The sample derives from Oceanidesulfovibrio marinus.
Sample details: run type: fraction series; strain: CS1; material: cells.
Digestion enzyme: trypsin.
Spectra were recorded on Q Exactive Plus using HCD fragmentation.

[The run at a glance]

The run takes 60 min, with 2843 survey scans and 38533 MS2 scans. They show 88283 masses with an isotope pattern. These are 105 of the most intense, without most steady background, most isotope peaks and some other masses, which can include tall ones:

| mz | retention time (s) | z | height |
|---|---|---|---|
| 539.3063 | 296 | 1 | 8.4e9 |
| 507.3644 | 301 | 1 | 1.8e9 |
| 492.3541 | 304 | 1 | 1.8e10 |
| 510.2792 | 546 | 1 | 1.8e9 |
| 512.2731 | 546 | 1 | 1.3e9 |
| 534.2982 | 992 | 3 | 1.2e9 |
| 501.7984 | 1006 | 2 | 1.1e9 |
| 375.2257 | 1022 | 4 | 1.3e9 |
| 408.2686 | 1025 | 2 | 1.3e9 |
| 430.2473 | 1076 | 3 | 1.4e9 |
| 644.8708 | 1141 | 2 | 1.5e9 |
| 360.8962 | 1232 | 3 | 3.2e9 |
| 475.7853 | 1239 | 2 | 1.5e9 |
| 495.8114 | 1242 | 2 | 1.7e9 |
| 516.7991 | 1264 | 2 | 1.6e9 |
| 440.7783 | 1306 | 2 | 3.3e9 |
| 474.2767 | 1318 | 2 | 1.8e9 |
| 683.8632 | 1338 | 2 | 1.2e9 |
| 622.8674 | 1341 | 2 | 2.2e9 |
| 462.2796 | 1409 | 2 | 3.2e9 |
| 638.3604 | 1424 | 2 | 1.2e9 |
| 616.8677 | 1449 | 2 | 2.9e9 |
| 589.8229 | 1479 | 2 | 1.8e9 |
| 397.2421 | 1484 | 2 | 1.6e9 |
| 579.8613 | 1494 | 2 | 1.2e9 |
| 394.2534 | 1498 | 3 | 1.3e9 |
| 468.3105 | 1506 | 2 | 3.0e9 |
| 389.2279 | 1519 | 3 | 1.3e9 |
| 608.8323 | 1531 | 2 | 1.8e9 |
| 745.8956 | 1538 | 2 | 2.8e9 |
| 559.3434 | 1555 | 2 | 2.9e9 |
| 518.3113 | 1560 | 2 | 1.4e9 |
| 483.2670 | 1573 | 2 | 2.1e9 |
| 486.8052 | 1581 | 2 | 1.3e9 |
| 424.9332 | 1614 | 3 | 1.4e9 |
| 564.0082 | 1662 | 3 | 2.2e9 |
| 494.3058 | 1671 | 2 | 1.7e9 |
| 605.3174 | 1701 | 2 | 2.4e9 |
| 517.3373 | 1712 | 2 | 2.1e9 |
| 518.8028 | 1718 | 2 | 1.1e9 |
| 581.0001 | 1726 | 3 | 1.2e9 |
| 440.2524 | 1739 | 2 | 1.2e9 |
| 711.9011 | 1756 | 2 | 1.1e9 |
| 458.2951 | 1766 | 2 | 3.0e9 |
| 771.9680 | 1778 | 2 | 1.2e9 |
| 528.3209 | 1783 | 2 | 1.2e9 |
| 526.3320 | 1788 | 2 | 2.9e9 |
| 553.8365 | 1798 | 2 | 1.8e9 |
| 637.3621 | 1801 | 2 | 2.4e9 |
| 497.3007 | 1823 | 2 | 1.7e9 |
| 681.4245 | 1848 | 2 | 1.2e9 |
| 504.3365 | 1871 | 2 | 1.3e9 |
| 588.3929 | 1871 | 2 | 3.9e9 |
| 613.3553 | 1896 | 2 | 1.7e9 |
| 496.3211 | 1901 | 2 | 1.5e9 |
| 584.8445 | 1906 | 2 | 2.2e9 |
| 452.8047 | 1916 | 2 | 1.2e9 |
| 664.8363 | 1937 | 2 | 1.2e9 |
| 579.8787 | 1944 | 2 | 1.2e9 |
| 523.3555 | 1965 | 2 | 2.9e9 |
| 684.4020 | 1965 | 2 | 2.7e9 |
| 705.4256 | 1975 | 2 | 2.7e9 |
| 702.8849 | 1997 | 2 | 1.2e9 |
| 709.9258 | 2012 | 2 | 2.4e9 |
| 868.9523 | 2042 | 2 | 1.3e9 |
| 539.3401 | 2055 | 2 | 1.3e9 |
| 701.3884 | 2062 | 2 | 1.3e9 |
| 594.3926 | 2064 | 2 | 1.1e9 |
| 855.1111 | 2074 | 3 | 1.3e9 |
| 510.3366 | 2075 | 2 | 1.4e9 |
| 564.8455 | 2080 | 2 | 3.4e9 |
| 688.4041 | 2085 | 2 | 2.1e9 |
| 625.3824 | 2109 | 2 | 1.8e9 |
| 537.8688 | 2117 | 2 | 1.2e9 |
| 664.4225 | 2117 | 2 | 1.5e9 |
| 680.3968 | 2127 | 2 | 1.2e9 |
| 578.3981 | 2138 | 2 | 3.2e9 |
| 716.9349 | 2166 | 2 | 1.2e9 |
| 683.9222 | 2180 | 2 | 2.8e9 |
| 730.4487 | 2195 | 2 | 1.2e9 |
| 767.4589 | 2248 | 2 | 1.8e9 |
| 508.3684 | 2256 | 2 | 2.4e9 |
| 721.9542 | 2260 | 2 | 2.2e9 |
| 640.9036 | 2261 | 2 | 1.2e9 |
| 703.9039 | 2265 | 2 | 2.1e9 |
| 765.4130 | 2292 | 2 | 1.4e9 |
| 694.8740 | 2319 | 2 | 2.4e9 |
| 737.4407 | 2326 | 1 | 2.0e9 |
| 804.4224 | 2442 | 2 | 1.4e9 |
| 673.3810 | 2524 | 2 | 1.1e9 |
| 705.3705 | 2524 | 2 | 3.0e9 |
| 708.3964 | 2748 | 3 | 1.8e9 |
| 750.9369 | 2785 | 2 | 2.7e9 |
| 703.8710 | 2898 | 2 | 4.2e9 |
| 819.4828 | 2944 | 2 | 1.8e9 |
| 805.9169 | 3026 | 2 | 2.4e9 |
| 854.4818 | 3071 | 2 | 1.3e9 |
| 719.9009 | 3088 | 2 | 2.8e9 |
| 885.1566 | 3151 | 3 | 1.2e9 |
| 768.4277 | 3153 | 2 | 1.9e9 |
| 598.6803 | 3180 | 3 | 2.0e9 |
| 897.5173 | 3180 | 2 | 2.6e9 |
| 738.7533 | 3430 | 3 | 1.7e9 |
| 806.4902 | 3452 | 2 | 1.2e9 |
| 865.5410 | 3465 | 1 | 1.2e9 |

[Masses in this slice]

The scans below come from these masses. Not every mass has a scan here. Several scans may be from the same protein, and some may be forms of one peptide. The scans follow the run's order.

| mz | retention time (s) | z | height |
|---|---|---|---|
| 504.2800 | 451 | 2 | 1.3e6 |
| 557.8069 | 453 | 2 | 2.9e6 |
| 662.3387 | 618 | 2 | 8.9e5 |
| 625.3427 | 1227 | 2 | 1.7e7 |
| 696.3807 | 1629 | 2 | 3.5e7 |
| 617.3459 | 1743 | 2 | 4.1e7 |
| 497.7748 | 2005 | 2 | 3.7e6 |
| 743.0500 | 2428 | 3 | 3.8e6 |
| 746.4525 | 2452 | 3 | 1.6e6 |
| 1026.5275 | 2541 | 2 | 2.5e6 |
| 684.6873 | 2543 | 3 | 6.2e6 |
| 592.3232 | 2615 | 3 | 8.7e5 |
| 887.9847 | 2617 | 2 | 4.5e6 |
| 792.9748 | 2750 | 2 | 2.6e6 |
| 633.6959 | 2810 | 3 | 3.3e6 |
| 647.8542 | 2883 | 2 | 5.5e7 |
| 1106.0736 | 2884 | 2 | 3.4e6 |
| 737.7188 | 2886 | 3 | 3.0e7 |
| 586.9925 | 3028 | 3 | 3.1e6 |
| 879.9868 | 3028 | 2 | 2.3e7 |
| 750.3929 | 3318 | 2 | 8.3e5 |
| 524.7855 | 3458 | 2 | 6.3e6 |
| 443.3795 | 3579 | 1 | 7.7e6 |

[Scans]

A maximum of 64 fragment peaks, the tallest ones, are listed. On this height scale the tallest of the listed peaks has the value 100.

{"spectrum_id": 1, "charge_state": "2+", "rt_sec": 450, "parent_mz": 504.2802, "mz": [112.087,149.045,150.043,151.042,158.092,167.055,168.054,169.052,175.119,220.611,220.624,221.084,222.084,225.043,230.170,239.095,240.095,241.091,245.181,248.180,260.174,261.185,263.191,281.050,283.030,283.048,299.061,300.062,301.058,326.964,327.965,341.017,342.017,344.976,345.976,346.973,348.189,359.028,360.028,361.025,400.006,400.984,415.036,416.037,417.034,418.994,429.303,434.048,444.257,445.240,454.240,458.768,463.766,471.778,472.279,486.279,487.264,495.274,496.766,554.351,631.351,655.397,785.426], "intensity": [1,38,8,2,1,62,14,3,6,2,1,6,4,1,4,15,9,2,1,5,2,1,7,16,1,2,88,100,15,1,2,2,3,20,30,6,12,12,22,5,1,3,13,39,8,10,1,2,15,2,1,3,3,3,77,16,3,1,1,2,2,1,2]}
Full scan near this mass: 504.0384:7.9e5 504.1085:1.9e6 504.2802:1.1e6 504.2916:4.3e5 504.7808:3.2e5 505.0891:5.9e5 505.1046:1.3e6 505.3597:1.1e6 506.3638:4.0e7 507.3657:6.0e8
Likeliest peptide: [+229.1629]-M[+15.9949]AVATNR (0.90)
Protein: phosphoglycolate phosphatase (DQK91_12025, A0A6P1ZIB3)
Explained peaks: 472.279 [precursor-CH4SO^2]; 175.119 [y1]; 230.170 [whole tag]; 631.351 [y6]; 554.351 [b4-CH4SO]; 158.092 [y1-NH3]; 112.087 [imm. R-NH3]; 495.274 [precursor-H2O^2]; 655.397 [b5-CH4SO]

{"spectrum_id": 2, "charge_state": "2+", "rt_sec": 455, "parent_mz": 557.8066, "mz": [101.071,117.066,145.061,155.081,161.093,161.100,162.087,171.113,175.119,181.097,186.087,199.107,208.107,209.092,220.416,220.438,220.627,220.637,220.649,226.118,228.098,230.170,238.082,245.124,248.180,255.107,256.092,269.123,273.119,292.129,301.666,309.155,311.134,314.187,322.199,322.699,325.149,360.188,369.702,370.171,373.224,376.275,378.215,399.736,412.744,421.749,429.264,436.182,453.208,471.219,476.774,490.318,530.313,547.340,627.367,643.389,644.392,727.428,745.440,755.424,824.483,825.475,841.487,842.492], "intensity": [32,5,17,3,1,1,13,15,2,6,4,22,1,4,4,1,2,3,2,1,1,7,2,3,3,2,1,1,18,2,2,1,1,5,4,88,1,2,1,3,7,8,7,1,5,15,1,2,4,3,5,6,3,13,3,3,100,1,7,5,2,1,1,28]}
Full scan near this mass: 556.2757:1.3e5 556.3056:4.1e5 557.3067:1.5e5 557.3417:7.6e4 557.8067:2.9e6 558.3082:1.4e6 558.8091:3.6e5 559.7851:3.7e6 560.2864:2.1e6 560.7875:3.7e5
Likeliest peptide: SGQPTPGNK[+229.1629] (0.99)
Protein: Altronate dehydratase (E8L03_20630, A0ABX6NMA0)
Explained peaks: 644.392 [y4]; 322.699 [y4^2]; 101.071 [imm. Q]; 842.492 [y6]; 199.107 [internal-PT]; 273.119 [b3]; 145.061 [b2]; 171.113 [internal-PT-CO]; 421.749 [y6^2]; 547.340 [y3]; 376.275 [y1]; 230.170 [whole tag]; 373.224 [y5^2]; 745.440 [y5]; 490.318 [y2]; 181.097 [internal-PT-H2O]; 314.187 [y4-NH3^2]; 412.744 [y6-H2O^2]; 476.774 [y7-H2O^2]; 117.066 [a2]; 186.087 [internal-GQ]; 453.208 [b5-H2O]; 245.124 [a3]; 530.313 [y3-NH3]; 471.219 [b5]; 155.081 [internal-PG]; 627.367 [y4-NH3]; 370.171 [b4]; 824.483 [y6-H2O]; 255.107 [b3-H2O]; 226.118 [internal-QP]; 269.123 [internal-PGN]; 256.092 [b3-NH3]; 727.428 [y5-H2O]

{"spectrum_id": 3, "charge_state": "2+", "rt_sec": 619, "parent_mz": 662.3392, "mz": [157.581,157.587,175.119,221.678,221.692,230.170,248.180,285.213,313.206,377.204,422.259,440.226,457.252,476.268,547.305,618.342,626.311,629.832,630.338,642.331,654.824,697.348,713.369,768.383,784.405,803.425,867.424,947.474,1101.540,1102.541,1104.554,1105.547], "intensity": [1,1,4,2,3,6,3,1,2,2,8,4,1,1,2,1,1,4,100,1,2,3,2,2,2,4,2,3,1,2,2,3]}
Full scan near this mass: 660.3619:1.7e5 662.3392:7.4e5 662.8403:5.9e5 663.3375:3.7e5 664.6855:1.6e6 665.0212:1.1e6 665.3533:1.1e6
Likeliest peptide: [+229.1629]-M[+15.9949]YAAGQPGGAR (0.90)
Protein: CRISPR-associated endonuclease Cas1 (cas1e, A0ABX6NCQ3)
Explained peaks: 630.338 [precursor-CH4SO^2]; 230.170 [whole tag]; 175.119 [y1]; 803.425 [b6-CH4SO]; 440.226 [y5-NH3]; 947.474 [y10]; 713.369 [y8]; 784.405 [y9]; 547.305 [b3-CH4SO]; 377.204 [b1]; 867.424 [b6]; 457.252 [y5]; 642.331 [y7]; 618.342 [b4-CH4SO]; 476.268 [b2-CH4SO]

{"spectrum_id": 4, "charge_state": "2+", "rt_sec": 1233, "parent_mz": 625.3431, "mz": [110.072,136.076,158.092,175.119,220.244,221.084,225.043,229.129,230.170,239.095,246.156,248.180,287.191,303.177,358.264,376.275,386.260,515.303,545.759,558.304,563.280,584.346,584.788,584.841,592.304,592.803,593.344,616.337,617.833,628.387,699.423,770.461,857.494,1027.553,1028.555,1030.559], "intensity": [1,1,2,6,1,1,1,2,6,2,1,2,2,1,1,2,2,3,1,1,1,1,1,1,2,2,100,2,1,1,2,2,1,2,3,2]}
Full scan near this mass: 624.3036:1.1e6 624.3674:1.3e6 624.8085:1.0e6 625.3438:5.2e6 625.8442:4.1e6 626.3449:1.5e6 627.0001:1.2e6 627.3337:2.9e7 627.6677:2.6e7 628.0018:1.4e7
Likeliest peptide: [+229.1629]-GVELAASM[+15.9949]AR (0.99)
Protein: Altronate dehydratase (E8L03_20630, A0ABX6NMA0)
Explained peaks: 593.344 [precursor-CH4SO^2]; 175.119 [y1]; 230.170 [whole tag]; 515.303 [b3]; 770.461 [b6]; 699.423 [b5]; 386.260 [b2]; 229.129 [y2-NH3]; 287.191 [b1]; 158.092 [y1-NH3]; 616.337 [precursor-H2O^2]; 628.387 [b4]; 358.264 [a2]; 246.156 [y2]; 857.494 [b7]

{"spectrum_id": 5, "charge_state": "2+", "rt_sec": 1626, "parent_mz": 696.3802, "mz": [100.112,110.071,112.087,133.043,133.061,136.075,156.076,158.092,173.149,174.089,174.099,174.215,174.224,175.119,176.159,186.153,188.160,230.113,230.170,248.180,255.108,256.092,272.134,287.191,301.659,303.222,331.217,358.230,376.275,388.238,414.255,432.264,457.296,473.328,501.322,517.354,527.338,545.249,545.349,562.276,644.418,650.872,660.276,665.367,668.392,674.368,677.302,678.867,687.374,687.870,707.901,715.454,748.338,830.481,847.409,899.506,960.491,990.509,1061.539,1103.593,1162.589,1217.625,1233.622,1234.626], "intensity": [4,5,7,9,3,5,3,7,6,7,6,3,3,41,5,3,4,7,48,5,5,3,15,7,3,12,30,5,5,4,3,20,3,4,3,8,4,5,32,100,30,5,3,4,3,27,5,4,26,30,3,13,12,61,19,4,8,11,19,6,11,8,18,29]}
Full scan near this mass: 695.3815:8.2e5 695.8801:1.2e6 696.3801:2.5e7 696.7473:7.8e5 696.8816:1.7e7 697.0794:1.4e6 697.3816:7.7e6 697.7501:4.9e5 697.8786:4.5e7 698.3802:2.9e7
Likeliest peptide: [+229.1629]-TTIVADC[+57.0215]LNR (0.99)
Protein: Methionine--tRNA ligase (metG, A0ABX6NAD1)
Explained peaks: 562.276 [y4]; 830.481 [b6]; 230.170 [whole tag]; 175.119 [y1]; 545.349 [b3]; 331.217 [b1]; 644.418 [b4]; 687.870 [precursor-NH3^2]; 687.374 [precursor-H2O^2]; 432.264 [b2]; 1061.539 [y9]; 847.409 [y7]; 272.134 [y2-NH3]; 715.454 [b5]; 748.338 [y6]; 303.222 [a1]; 990.509 [b7]; 133.043 [imm. C(cam)]; 960.491 [y8]; 517.354 [a3]; 158.092 [y1-NH3]; 112.087 [imm. R-NH3]; 1103.593 [b8]; 545.249 [y4-NH3]; 677.302 [y5]; 527.338 [b3-H2O]; 414.255 [b2-H2O]; 660.276 [y5-NH3]

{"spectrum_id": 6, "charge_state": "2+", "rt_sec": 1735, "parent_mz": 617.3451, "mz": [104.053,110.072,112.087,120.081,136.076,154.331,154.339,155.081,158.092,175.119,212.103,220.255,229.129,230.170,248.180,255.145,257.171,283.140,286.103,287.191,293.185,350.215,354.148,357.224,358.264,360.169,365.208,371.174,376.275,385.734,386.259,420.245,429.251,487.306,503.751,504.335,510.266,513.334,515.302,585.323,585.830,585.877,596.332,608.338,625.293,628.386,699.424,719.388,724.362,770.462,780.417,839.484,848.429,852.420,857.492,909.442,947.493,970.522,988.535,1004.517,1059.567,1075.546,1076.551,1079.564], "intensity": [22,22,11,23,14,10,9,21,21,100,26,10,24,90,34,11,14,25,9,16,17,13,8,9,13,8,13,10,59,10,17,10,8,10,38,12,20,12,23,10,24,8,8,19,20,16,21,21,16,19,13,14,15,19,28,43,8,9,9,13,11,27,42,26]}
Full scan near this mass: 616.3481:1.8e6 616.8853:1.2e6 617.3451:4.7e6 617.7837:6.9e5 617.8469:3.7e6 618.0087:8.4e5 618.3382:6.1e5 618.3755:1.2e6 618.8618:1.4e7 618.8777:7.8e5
Relative to scan 4, this peptide measures about 16.00 Da lighter. Shared peaks include that scan's b1, b2, b3, b4, b5, b6, b7 and y1.
Likeliest peptide: [+229.1629]-GVELAASMAR (0.99)
Protein: Altronate dehydratase (E8L03_20630, A0ABX6NMA0)
Explained peaks: 175.119 [y1]; 230.170 [whole tag]; 857.492 [b7]; 229.129 [y2-NH3]; 515.302 [b3]; 104.053 [imm. M]; 699.424 [b5]; 719.388 [y7]; 158.092 [y1-NH3]; 770.462 [b6]; 608.338 [precursor-H2O^2]; 386.259 [b2]; 287.191 [b1]; 628.386 [b4]; 848.429 [y8]; 839.484 [b7-H2O]; 358.264 [a2]; 112.087 [imm. R-NH3]; 1059.567 [b9]; 487.306 [a3]; 988.535 [b8]; 970.522 [b8-H2O]; 360.169 [y3-NH3]; 947.493 [y9]

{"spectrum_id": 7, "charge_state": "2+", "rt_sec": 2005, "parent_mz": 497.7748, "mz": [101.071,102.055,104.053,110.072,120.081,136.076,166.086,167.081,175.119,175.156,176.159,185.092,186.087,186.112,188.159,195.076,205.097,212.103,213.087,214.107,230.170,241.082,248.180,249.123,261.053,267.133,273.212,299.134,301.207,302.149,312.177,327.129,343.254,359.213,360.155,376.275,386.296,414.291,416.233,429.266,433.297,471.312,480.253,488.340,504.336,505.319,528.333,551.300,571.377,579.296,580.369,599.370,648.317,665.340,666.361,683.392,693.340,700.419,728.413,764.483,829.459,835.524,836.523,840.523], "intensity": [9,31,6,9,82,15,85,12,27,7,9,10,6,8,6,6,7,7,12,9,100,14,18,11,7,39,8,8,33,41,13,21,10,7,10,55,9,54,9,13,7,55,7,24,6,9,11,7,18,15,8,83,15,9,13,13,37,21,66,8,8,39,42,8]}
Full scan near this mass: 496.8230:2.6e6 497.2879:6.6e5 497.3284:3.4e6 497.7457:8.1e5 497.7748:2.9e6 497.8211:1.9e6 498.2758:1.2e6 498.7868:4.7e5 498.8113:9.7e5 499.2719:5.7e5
Likeliest peptide: [+229.1629]-ALGQETF (0.98)
Protein: Methionine--tRNA ligase (metG, A0ABX6NAD1)
Explained peaks: 230.170 [whole tag]; 166.086 [y1]; 599.370 [b4]; 120.081 [imm. F]; 728.413 [b5]; 471.312 [b3]; 414.291 [b2]; 267.133 [y2]; 301.207 [b1]; 102.055 [imm. E]; 700.419 [a5]; 571.377 [a4]; 249.123 [y2-H2O]; 101.071 [imm. Q]; 386.296 [a2]; 829.459 [b6]; 273.212 [a1]

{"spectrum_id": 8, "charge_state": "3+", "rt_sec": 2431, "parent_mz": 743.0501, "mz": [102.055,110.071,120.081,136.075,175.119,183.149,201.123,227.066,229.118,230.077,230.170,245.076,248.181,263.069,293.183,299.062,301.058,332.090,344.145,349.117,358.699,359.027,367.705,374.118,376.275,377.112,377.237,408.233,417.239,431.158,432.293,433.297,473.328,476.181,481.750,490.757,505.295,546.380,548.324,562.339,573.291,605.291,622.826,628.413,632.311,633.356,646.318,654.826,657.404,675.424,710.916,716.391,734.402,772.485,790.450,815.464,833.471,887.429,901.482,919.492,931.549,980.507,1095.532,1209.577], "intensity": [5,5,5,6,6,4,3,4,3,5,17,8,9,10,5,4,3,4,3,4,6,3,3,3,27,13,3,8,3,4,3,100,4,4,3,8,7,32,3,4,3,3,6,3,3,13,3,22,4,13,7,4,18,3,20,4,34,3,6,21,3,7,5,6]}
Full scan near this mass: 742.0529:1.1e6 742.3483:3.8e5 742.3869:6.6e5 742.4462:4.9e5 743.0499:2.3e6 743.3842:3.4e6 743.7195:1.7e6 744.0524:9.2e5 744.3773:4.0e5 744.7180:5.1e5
Likeliest peptide: [+229.1629]-FQQTVM[+15.9949]DNVEDELGK[+229.1629] (0.99)
Protein: Flotillin family protein (E8L03_11735, A0ABX6NIV4)
Explained peaks: 433.297 [y2]; 833.471 [b5]; 546.380 [y3]; 376.275 [y1]; 919.492 [y6]; 790.450 [y5]; 734.402 [b4]; 230.170 [whole tag]; 633.356 [b3]; 377.112 [internal-M[+15.9949]DN]; 675.424 [y4]; 263.069 [internal-M[+15.9949]D]; 245.076 [internal-ED]; 505.295 [b2]; 980.507 [b6]; 901.482 [y6-H2O]; 1209.577 [b8]; 1095.532 [b7]; 120.081 [imm. F]; 102.055 [imm. E]; 230.077 [internal-DN]; 716.391 [b4-H2O]; 815.464 [b5-H2O]; 476.181 [internal-VM[+15.9949]DN]; 227.066 [internal-ED-H2O]; 377.237 [b1]; 344.145 [internal-VED]; 201.123 [internal-TV]; 374.118 [internal-EDE]; 229.118 [internal-VE]

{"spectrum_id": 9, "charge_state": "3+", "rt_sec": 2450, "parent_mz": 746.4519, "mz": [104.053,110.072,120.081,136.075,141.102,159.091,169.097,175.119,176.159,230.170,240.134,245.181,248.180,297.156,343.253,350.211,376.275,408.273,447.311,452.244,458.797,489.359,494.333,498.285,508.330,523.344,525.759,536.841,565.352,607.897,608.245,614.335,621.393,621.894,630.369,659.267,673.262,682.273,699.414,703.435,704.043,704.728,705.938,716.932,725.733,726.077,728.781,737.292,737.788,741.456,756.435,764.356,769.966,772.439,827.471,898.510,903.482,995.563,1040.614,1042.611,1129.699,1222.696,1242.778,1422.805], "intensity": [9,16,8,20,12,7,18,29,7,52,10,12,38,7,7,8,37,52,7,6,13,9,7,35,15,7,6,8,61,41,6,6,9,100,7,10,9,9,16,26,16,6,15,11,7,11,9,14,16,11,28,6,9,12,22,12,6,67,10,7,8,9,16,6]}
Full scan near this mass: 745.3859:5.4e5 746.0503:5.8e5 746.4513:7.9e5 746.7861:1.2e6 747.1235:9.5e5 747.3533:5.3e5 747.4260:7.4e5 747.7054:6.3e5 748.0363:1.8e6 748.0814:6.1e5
Likeliest peptide: [+229.1629]-LK[+229.1629]DTVGGLPAAGPAGSVLR (0.99)
Protein: Holliday junction branch migration complex subunit RuvA (ruvA, A0ABX6NKR4)
Explained peaks: 621.894 [b8^2]; 995.563 [y11]; 565.352 [b7^2]; 230.170 [whole tag]; 408.273 [b3^2]; 498.285 [y11^2]; 175.119 [y1]; 756.435 [y8]; 827.471 [y9]; 169.097 [internal-PA]; 1242.778 [b8]; 699.414 [y7]; 508.330 [b5^2]; 705.938 [b10^2]; 458.797 [b4^2]; 141.102 [internal-PA-CO]; 898.510 [y10]; 741.456 [b11^2]; 240.134 [internal-PAA]; 769.966 [b12^2]; 1222.696 [y14]; 536.841 [b6^2]; 1129.699 [b7]; 350.211 [y7^2]; 297.156 [internal-PAAG]; 343.253 [b1]; 1422.805 [y16]

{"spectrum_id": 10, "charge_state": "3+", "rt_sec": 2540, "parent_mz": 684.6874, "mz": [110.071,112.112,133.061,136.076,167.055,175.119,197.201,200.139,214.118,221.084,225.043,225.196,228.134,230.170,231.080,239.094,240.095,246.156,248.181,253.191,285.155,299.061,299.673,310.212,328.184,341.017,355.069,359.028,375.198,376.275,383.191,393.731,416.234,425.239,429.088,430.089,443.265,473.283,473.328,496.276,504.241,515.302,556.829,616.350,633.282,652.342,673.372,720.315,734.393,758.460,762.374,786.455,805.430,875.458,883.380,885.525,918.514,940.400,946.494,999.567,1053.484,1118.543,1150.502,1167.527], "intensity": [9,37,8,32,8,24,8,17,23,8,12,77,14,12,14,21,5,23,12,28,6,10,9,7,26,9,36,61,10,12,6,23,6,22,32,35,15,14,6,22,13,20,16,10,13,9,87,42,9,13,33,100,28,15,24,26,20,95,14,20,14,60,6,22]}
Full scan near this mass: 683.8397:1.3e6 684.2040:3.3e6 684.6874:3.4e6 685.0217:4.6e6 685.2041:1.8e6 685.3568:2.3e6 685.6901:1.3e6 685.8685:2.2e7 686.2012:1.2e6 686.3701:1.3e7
Likeliest peptide: [+229.1629]-DAVTGLVNLGYSEEEAR (0.99)
Protein: Holliday junction branch migration complex subunit RuvA (ruvA, A0ABX6NKR4)
Explained peaks: 786.455 [b6]; 940.400 [y8]; 673.372 [b5]; 720.315 [y6]; 136.076 [imm. Y]; 885.525 [b7]; 175.119 [y1]; 883.380 [y7]; 246.156 [y2]; 214.118 [internal-VN]; 1167.527 [y10]; 999.567 [b8]; 515.302 [b3]; 200.139 [internal-NL-CO]; 1053.484 [y9]; 228.134 [internal-NL]; 633.282 [y5]; 758.460 [a6]; 504.241 [y4]; 230.170 [whole tag]; 375.198 [y3]; 616.350 [b4]; 1150.502 [y10-NH3]; 416.234 [b2]; 285.155 [internal-NLG]

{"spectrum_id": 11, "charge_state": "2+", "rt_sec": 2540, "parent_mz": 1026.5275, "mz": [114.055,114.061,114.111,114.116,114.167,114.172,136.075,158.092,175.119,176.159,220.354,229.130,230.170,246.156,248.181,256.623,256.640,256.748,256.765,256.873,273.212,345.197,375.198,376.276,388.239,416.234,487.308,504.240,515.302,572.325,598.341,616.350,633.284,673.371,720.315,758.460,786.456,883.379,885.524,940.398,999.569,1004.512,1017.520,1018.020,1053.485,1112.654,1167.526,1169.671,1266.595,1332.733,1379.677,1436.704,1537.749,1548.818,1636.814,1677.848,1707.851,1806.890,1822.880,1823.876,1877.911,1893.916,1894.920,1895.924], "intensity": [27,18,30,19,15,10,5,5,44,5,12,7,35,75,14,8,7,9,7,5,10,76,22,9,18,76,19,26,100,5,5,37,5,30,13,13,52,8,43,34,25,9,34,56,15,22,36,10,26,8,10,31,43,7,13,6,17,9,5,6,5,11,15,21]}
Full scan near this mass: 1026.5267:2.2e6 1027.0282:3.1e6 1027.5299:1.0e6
The same neutral mass as scan 10, in a different charge state and at about the same time. Recurring here: that scan's y3, y4, y5, y6, y7, y8, y9 and y10.
Likeliest peptide: [+229.1629]-DAVTGLVNLGYSEEEAR (0.99)
Protein: Holliday junction branch migration complex subunit RuvA (ruvA, A0ABX6NKR4)
Explained peaks: 515.302 [b3]; 345.197 [b1]; 416.234 [b2]; 246.156 [y2]; 1018.020 [precursor-NH3^2]; 786.456 [b6]; 175.119 [y1]; 885.524 [b7]; 1537.749 [y14]; 616.350 [b4]; 1167.526 [y10]; 230.170 [whole tag]; 1017.520 [precursor-H2O^2]; 940.398 [y8]; 1436.704 [y13]; 673.371 [b5]; 504.240 [y4]; 1266.595 [y11]; 999.569 [b8]; 375.198 [y3]; 1112.654 [b9]; 487.308 [a3]; 388.239 [a2]; 1707.851 [y16]; 1053.485 [y9]; 720.315 [y6]; 758.460 [a6]; 1636.814 [y15]; 1379.677 [y12]; 1169.671 [b10]; 1806.890 [b15]; 1332.733 [b11]; 883.379 [y7]; 229.130 [y2-NH3]; 1548.818 [b13]; 1677.848 [b14]; 158.092 [y1-NH3]; 633.284 [y5]; 598.341 [b4-H2O]; 136.075 [imm. Y]

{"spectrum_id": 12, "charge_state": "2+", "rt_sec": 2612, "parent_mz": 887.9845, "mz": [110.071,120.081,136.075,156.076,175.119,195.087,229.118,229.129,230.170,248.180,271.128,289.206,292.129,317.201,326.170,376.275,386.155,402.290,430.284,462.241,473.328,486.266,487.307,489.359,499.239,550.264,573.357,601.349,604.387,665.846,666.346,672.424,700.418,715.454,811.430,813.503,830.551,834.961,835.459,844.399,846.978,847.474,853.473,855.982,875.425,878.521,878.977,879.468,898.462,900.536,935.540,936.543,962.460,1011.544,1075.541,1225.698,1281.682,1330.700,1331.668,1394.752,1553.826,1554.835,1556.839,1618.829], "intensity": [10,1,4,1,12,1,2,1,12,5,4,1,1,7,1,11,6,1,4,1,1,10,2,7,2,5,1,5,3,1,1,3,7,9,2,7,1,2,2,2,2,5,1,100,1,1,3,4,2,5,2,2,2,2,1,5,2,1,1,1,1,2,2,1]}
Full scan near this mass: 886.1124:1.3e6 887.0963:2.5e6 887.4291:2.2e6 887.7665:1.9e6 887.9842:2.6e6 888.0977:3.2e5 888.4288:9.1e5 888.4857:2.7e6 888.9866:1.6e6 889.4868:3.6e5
Likeliest peptide: [+229.1629]-SLGNVISPLDM[+15.9949]VER (0.99)
Protein: Methionine--tRNA ligase (metG, A0ABX6NAD1)
Explained peaks: 855.982 [precursor-CH4SO^2]; 175.119 [y1]; 230.170 [whole tag]; 486.266 [y4-CH4SO]; 700.418 [b5]; 813.503 [b6]; 317.201 [b1]; 550.264 [y4]; 1225.698 [b10]; 900.536 [b7]; 601.349 [b4]; 430.284 [b2]; 879.468 [precursor-NH3^2]; 878.977 [precursor-H2O^2]; 672.424 [a5]; 898.462 [y8-CH4SO]; 1011.544 [y9-CH4SO]; 962.460 [y8]; 487.307 [b3]; 1281.682 [y12-CH4SO]; 811.430 [y7-CH4SO]; 1075.541 [y9]; 289.206 [a1]; 326.170 [internal-PLD]; 402.290 [a2]; 573.357 [a4]; 875.425 [y7]

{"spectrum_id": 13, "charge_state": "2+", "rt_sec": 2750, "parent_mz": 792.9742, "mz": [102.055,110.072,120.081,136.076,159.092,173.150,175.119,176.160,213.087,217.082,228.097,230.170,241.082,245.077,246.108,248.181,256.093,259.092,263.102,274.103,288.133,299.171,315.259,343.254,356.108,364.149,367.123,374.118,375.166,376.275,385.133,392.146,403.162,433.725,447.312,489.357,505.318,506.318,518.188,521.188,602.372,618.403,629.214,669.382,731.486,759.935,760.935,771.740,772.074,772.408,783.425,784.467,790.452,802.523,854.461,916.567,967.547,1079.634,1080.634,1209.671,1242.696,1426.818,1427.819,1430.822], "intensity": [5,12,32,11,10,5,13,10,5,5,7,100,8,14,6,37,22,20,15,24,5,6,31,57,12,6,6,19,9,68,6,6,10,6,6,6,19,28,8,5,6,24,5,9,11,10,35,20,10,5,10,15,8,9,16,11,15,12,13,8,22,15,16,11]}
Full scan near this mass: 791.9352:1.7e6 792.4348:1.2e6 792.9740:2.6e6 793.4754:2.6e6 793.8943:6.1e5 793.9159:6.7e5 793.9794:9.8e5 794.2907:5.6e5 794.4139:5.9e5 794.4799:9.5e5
Likeliest peptide: [+229.1629]-IYYNAILEK[+229.1629] (0.99)
Protein: phosphoglycolate phosphatase (DQK91_12025, A0A6P1ZIB3)
Explained peaks: 230.170 [whole tag]; 376.275 [y1]; 343.254 [b1]; 315.259 [a1]; 506.318 [b2]; 618.403 [y3]; 1242.696 [y8]; 505.318 [y2]; 854.461 [b5]; 967.547 [b6]; 784.467 [precursor-NH3^2]; 1080.634 [b7]; 1079.634 [y7]; 916.567 [y6]; 136.076 [imm. Y]; 731.486 [y4]; 783.425 [b4]; 669.382 [b3]; 802.523 [y5]; 1209.671 [b8]; 299.171 [internal-NAI]; 102.055 [imm. E]

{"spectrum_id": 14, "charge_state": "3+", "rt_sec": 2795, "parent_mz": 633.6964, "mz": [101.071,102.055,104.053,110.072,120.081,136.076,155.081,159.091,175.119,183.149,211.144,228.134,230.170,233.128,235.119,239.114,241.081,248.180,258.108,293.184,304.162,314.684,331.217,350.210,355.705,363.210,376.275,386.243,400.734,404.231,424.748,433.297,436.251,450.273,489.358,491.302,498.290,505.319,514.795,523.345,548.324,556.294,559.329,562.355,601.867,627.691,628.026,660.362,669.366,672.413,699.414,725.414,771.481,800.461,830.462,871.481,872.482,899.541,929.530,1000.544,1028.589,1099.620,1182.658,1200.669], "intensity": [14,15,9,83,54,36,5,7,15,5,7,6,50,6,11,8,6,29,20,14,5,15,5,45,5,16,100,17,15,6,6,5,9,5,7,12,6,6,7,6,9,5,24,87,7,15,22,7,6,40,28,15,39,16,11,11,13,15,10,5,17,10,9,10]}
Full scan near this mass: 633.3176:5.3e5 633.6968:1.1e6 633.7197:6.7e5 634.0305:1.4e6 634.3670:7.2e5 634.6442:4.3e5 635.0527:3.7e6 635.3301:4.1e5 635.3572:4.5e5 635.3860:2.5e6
Likeliest peptide: [+229.1629]-TLDLVQEATHWK[+229.1629] (0.99)
Protein: Methionine--tRNA ligase (metG, A0ABX6NAD1)
Explained peaks: 376.275 [y1]; 562.355 [y2]; 110.072 [imm. H]; 230.170 [whole tag]; 350.210 [y3^2]; 672.413 [b4]; 771.481 [b5]; 699.414 [y3]; 559.329 [b3]; 628.026 [precursor-NH3^3]; 258.108 [internal-QE]; 1028.589 [b7]; 800.461 [y4]; 102.055 [imm. E]; 627.691 [precursor-H2O^3]; 400.734 [y4^2]; 899.541 [b6]; 101.071 [imm. Q]; 1200.669 [b9]; 1099.620 [b8]; 436.251 [y5^2]; 1182.658 [b9-H2O]; 239.114 [internal-TH]; 159.091 [imm. W]; 660.362 [b10-H2O^2]; 228.134 [internal-VQ]; 669.366 [b10^2]; 331.217 [b1]; 556.294 [y7-NH3^2]; 1000.544 [y6]

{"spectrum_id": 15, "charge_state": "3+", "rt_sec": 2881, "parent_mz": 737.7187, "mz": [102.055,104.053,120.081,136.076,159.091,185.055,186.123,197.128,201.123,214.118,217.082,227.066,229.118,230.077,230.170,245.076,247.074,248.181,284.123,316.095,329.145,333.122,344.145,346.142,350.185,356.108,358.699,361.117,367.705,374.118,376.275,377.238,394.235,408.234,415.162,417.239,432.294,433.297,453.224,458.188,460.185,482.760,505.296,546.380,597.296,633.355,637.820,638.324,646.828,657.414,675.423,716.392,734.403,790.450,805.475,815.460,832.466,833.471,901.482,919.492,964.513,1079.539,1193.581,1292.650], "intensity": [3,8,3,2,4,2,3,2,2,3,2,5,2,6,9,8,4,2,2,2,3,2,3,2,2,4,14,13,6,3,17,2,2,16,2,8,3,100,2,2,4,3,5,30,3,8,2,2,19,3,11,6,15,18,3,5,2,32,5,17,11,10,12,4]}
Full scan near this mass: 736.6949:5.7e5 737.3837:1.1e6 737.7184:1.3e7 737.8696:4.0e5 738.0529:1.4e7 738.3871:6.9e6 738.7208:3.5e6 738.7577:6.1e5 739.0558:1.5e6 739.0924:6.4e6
Relative to scan 8, this peptide measures about 15.99 Da lighter. Recurring here: scan 8's b4, b5, y1, y2, y3, y4, y5 and y6. Shifted by that mass: scan 8's b6 to 964.513, b7 to 1079.539, b8 to 1193.581.
Likeliest peptide: [+229.1629]-FQQTVMDNVEDELGK[+229.1629] (0.99)
Protein: Flotillin family protein (E8L03_11735, A0ABX6NIV4)
Explained peaks: 433.297 [y2]; 833.471 [b5]; 546.380 [y3]; 790.450 [y5]; 376.275 [y1]; 919.492 [y6]; 734.403 [b4]; 361.117 [internal-MDN]; 1193.581 [b8]; 675.423 [y4]; 964.513 [b6]; 1079.539 [b7]; 230.170 [whole tag]; 245.076 [internal-ED]; 633.355 [b3]; 104.053 [imm. M]; 716.392 [b4-H2O]; 230.077 [internal-DN]; 227.066 [internal-ED-H2O]; 505.296 [b2]; 901.482 [y6-H2O]; 815.460 [b5-H2O]; 460.185 [internal-VMDN]; 1292.650 [b9]; 247.074 [internal-MD]; 356.108 [internal-EDE-H2O]; 186.123 [internal-NV-CO]; 657.414 [y4-H2O]; 374.118 [internal-EDE]; 120.081 [imm. F]; 214.118 [internal-NV]; 344.145 [internal-VED]; 102.055 [imm. E]; 805.475 [a5]; 329.145 [internal-DNV]; 229.118 [internal-VE]; 377.238 [b1]; 217.082 [internal-ED-CO]; 458.188 [internal-DNVE]; 201.123 [internal-TV]; 346.142 [internal-VMD]

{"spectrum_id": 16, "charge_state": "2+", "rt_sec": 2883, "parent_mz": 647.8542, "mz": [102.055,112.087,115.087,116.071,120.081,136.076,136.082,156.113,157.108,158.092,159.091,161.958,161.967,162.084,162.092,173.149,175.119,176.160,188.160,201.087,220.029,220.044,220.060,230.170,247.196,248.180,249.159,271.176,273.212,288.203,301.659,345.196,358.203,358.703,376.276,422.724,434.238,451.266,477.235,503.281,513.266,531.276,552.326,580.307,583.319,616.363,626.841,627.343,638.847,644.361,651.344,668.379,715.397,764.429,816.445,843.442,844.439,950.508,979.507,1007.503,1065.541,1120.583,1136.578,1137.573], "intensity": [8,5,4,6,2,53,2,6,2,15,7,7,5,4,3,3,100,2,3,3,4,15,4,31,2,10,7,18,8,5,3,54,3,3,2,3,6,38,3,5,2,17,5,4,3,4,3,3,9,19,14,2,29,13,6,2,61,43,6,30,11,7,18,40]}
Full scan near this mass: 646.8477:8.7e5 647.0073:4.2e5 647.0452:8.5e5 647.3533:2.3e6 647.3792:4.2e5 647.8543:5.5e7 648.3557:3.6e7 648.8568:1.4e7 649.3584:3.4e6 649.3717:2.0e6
Likeliest peptide: [+229.1629]-DWLAEYIR (0.99)
Protein: Methionine--tRNA ligase (metG, A0ABX6NAD1)
Explained peaks: 175.119 [y1]; 844.439 [b5]; 345.196 [b1]; 136.076 [imm. Y]; 950.508 [y7]; 451.266 [y3]; 230.170 [whole tag]; 1007.503 [b6]; 715.397 [b4]; 644.361 [b3]; 271.176 [y2-NH3]; 531.276 [b2]; 158.092 [y1-NH3]; 651.344 [y5]; 764.429 [y6]; 638.847 [precursor-H2O^2]; 102.055 [imm. E]; 1120.583 [b7]; 159.091 [imm. W]; 816.445 [a5]; 979.507 [a6]; 434.238 [y3-NH3]; 112.087 [imm. R-NH3]; 503.281 [a2]; 288.203 [y2]; 616.363 [a3]; 580.307 [y4]; 201.087 [internal-AE]; 477.235 [internal-LAEY]; 157.108 [y1-H2O]; 513.266 [b2-H2O]

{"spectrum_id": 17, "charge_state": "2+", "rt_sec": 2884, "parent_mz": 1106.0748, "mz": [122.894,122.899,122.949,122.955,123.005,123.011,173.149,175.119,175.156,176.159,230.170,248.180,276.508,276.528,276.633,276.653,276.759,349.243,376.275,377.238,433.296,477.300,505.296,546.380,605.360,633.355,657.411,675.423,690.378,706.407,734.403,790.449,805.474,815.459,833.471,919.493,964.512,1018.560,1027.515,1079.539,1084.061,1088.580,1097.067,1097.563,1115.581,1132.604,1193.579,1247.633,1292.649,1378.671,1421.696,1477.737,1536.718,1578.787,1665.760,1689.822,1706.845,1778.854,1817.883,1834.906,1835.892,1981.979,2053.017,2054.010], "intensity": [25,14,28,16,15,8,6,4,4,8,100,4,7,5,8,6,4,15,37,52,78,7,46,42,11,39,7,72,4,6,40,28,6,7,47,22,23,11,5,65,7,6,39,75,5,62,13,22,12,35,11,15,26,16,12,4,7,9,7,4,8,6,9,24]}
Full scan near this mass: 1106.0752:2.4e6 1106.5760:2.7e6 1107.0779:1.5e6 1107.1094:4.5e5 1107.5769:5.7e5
Same neutral mass as scan 15, in a different charge state and at about the same time. The peaks in common include that scan's b8, b9, y1, y2, y3, y4, y5 and y6.
Likeliest peptide: [+229.1629]-FQQTVMDNVEDELGK[+229.1629] (0.99)
Protein: Flotillin family protein (E8L03_11735, A0ABX6NIV4)
Explained peaks: 230.170 [whole tag]; 433.296 [y2]; 1097.563 [precursor-NH3^2]; 675.423 [y4]; 1079.539 [b7]; 1132.604 [y8]; 377.238 [b1]; 833.471 [b5]; 505.296 [b2]; 546.380 [y3]; 734.403 [b4]; 633.355 [b3]; 1097.067 [precursor-H2O^2]; 376.275 [y1]; 1378.671 [y10]; 790.449 [y5]; 1536.718 [b11]; 964.512 [b6]; 919.493 [y6]; 1247.633 [y9]; 1578.787 [y12]; 1477.737 [y11]; 349.243 [a1]; 1193.579 [b8]; 1292.649 [b9]; 1665.760 [b12]; 605.360 [a3]; 1018.560 [y7]; 1421.696 [b10]; 1778.854 [b13]; 1706.845 [y13]; 657.411 [y4-H2O]; 815.459 [b5-H2O]; 477.300 [a2]; 805.474 [a5]; 706.407 [a4]; 1115.581 [y8-NH3]; 1834.906 [y14]; 1689.822 [y13-NH3]

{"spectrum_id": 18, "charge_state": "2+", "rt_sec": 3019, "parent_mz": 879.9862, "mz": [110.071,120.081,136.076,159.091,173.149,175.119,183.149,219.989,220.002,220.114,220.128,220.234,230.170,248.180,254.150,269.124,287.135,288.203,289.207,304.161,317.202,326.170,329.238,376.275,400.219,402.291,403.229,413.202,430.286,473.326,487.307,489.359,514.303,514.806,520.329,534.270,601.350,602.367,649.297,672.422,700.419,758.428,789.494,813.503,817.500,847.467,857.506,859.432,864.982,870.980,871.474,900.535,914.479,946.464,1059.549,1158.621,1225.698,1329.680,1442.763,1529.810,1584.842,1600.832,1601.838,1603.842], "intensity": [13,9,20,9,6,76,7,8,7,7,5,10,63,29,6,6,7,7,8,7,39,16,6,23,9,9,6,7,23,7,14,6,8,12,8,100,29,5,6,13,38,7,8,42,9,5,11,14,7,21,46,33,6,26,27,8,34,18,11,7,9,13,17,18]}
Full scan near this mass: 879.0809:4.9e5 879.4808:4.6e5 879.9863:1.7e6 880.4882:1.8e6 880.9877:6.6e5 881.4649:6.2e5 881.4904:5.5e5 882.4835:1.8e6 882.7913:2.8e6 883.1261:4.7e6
Against scan 12, this peptide measures about 16.00 Da lighter. The peaks in common include that scan's b2, b3, b4, b5, b6, b7, b10 and y1. Moved by the same mass: scan 12's y4 to 534.270, y7 to 859.432, y8 to 946.464, y9 to 1059.549.
Likeliest peptide: [+229.1629]-SLGNVISPLDMVER (0.99)
Protein: Methionine--tRNA ligase (metG, A0ABX6NAD1)
Explained peaks: 534.270 [y4]; 175.119 [y1]; 230.170 [whole tag]; 871.474 [precursor-NH3^2]; 813.503 [b6]; 317.202 [b1]; 700.419 [b5]; 1225.698 [b10]; 900.535 [b7]; 601.350 [b4]; 1059.549 [y9]; 946.464 [y8]; 430.286 [b2]; 870.980 [precursor-H2O^2]; 1329.680 [y12]; 326.170 [internal-PLD]; 487.307 [b3]; 859.432 [y7]; 672.422 [a5]; 1442.763 [y13]; 402.291 [a2]; 1584.842 [b13]; 289.207 [a1]; 1158.621 [y10]; 287.135 [y2-NH3]; 413.202 [internal-SPLD]; 304.161 [y2]; 403.229 [y3]; 649.297 [y5]

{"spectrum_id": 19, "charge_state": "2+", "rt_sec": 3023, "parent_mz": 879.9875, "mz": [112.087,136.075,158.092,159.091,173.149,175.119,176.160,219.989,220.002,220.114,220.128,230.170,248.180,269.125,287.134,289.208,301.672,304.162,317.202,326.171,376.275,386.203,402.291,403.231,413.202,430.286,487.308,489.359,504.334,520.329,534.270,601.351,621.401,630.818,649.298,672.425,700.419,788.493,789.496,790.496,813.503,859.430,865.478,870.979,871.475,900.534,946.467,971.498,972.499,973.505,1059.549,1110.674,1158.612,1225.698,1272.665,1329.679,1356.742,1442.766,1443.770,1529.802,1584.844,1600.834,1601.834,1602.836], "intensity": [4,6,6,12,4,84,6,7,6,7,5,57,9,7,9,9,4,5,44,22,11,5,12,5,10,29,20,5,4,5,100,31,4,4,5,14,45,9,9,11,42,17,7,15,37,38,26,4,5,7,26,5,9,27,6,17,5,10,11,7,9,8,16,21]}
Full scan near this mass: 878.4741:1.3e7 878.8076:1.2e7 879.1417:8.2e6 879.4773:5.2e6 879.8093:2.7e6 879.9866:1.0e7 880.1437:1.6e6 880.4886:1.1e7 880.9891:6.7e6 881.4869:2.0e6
Same precursor as scan 18 and at about the same time. The peaks in common include that scan's y4, y5, y7, y8, y9, y10, y12 and y13.
Likeliest peptide: [+229.1629]-SLGNVISPLDMVER (0.99)
Protein: Methionine--tRNA ligase (metG, A0ABX6NAD1)
Explained peaks: 534.270 [y4]; 175.119 [y1]; 230.170 [whole tag]; 700.419 [b5]; 317.202 [b1]; 813.503 [b6]; 900.534 [b7]; 871.475 [precursor-NH3^2]; 601.351 [b4]; 430.286 [b2]; 1225.698 [b10]; 1059.549 [y9]; 946.467 [y8]; 326.171 [internal-PLD]; 487.308 [b3]; 1329.679 [y12]; 859.430 [y7]; 870.979 [precursor-H2O^2]; 672.425 [a5]; 402.291 [a2]; 1443.770 [y13 13C]; 1442.766 [y13]; 413.202 [internal-SPLD]; 1584.844 [b13]; 1158.612 [y10]; 287.134 [y2-NH3]; 289.208 [a1]; 158.092 [y1-NH3]; 1272.665 [y11]; 386.203 [y3-NH3]; 304.162 [y2]; 1110.674 [b9]; 403.231 [y3]; 649.298 [y5]; 1356.742 [b11]; 112.087 [imm. R-NH3]

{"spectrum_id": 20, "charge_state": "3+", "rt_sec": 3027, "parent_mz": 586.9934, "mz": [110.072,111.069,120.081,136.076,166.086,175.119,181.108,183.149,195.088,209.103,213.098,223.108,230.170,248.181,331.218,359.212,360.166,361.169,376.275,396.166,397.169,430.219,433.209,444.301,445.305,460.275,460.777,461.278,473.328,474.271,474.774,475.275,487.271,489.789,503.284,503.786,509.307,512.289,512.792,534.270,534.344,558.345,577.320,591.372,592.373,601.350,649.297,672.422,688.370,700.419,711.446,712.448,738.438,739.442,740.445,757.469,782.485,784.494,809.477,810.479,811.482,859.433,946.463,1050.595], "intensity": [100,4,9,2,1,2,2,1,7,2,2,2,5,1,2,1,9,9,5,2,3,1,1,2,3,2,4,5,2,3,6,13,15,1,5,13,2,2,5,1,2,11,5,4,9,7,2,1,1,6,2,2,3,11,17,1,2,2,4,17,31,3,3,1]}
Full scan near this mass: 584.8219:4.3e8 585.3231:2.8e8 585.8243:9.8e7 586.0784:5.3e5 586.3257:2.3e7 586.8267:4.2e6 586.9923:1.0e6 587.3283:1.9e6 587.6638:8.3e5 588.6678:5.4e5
The same neutral mass as scan 18, in a different charge state and at about the same time. Shared peaks include that scan's b4, b5, y1, y4, y5, y7 and y8.
Likeliest peptide: [+229.1629]-SLGNVISPLDMVER (0.90)
Protein: Methionine--tRNA ligase (metG, A0ABX6NAD1)
Explained peaks: 601.350 [b4]; 700.419 [b5]; 230.170 [whole tag]; 946.463 [y8]; 859.433 [y7]; 649.297 [y5]; 175.119 [y1]; 534.270 [y4]; 430.219 [y7^2]; 672.422 [a5]

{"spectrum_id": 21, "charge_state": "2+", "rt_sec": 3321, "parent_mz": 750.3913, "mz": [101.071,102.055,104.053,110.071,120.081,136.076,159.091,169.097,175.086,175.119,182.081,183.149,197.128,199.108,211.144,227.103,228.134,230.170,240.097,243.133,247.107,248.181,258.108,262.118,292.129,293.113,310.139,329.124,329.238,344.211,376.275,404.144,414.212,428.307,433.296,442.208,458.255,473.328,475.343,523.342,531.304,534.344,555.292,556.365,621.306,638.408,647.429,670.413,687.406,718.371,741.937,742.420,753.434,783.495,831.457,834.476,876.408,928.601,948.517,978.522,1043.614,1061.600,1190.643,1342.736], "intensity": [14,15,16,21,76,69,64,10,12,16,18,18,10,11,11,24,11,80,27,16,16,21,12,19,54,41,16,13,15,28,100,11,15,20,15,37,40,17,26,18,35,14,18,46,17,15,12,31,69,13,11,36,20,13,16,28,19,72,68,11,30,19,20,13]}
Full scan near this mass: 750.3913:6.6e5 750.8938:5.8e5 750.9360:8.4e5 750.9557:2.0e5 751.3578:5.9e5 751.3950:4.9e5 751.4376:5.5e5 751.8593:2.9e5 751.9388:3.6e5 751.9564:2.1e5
Likeliest peptide: [+229.1629]-VVQMFNLEQY (0.99)
Protein: phosphoglycolate phosphatase (DQK91_12025, A0A6P1ZIB3)
Explained peaks: 230.170 [whole tag]; 120.081 [imm. F]; 136.076 [imm. Y]; 687.406 [b4]; 948.517 [b6]; 292.129 [y2-H2O]; 556.365 [b3]; 293.113 [y2-NH3]; 834.476 [b5]; 1190.643 [b8]; 428.307 [b2]; 1061.600 [b7]; 182.081 [y1]; 310.139 [y2]; 104.053 [imm. M]; 102.055 [imm. E]; 329.238 [b1]; 101.071 [imm. Q]

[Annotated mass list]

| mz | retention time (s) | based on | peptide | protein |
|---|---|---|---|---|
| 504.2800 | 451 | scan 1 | [+229.1629]-M[+15.9949]AVATNR | phosphoglycolate phosphatase (A0A6P1ZIB3) |
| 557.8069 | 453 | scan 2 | SGQPTPGNK[+229.1629] | Altronate dehydratase (A0ABX6NMA0) |
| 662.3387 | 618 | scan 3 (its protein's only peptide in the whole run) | [+229.1629]-M[+15.9949]YAAGQPGGAR | cas1e (rests on one peptide) |
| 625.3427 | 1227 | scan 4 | [+229.1629]-GVELAASM[+15.9949]AR | Altronate dehydratase (A0ABX6NMA0) |
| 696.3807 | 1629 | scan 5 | [+229.1629]-TTIVADC[+57.0215]LNR | metG |
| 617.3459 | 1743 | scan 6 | [+229.1629]-GVELAASMAR | Altronate dehydratase (A0ABX6NMA0) |
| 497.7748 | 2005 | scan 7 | [+229.1629]-ALGQETF | metG |
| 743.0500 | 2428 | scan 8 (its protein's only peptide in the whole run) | [+229.1629]-FQQTVM[+15.9949]DNVEDELGK[+229.1629] | Flotillin family protein (A0ABX6NIV4) (rests on one peptide) |
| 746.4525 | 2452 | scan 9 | [+229.1629]-LK[+229.1629]DTVGGLPAAGPAGSVLR | ruvA |
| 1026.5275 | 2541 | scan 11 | [+229.1629]-DAVTGLVNLGYSEEEAR | ruvA |
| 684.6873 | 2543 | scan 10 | [+229.1629]-DAVTGLVNLGYSEEEAR | ruvA |
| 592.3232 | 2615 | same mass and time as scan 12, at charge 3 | [+229.1629]-SLGNVISPLDM[+15.9949]VER | metG |
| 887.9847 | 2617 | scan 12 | [+229.1629]-SLGNVISPLDM[+15.9949]VER | metG |
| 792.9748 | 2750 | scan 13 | [+229.1629]-IYYNAILEK[+229.1629] | phosphoglycolate phosphatase (A0A6P1ZIB3) |
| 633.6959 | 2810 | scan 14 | [+229.1629]-TLDLVQEATHWK[+229.1629] | metG |
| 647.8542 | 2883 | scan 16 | [+229.1629]-DWLAEYIR | metG |
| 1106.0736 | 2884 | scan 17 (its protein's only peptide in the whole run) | [+229.1629]-FQQTVMDNVEDELGK[+229.1629] | Flotillin family protein (A0ABX6NIV4) (rests on one peptide) |
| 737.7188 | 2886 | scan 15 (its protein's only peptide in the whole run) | [+229.1629]-FQQTVMDNVEDELGK[+229.1629] | Flotillin family protein (A0ABX6NIV4) (rests on one peptide) |
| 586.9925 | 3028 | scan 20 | [+229.1629]-SLGNVISPLDMVER | metG |
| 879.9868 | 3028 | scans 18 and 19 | [+229.1629]-SLGNVISPLDMVER | metG |
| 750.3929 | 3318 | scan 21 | [+229.1629]-VVQMFNLEQY | phosphoglycolate phosphatase (A0A6P1ZIB3) |
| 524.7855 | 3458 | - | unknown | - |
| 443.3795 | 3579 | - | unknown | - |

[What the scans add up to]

- Scans 1, 13 and 21: 3 peptides of phosphoglycolate phosphatase (DQK91_12025, A0A6P1ZIB3). These scans cover residues 41-49, 121-127 and 134-143 of its 233 residues.
- Scans 2, 4 and 6: 2 peptides of Altronate dehydratase (E8L03_20630, A0ABX6NMA0). These scans cover residues 121-130 and 228-236 of its 386 residues.
- Scans 5, 7, 12, 14, 16, 18, 19 and 20: 5 peptides of Methionine--tRNA ligase (metG, A0ABX6NAD1). These scans cover residues 24-33, 37-43, 167-174, 300-313 and 480-491 of its 653 residues.
- Scans 9, 10 and 11: 2 peptides of Holliday junction branch migration complex subunit RuvA (ruvA, A0ABX6NKR4). These scans cover residues 133-168 of its 198 residues.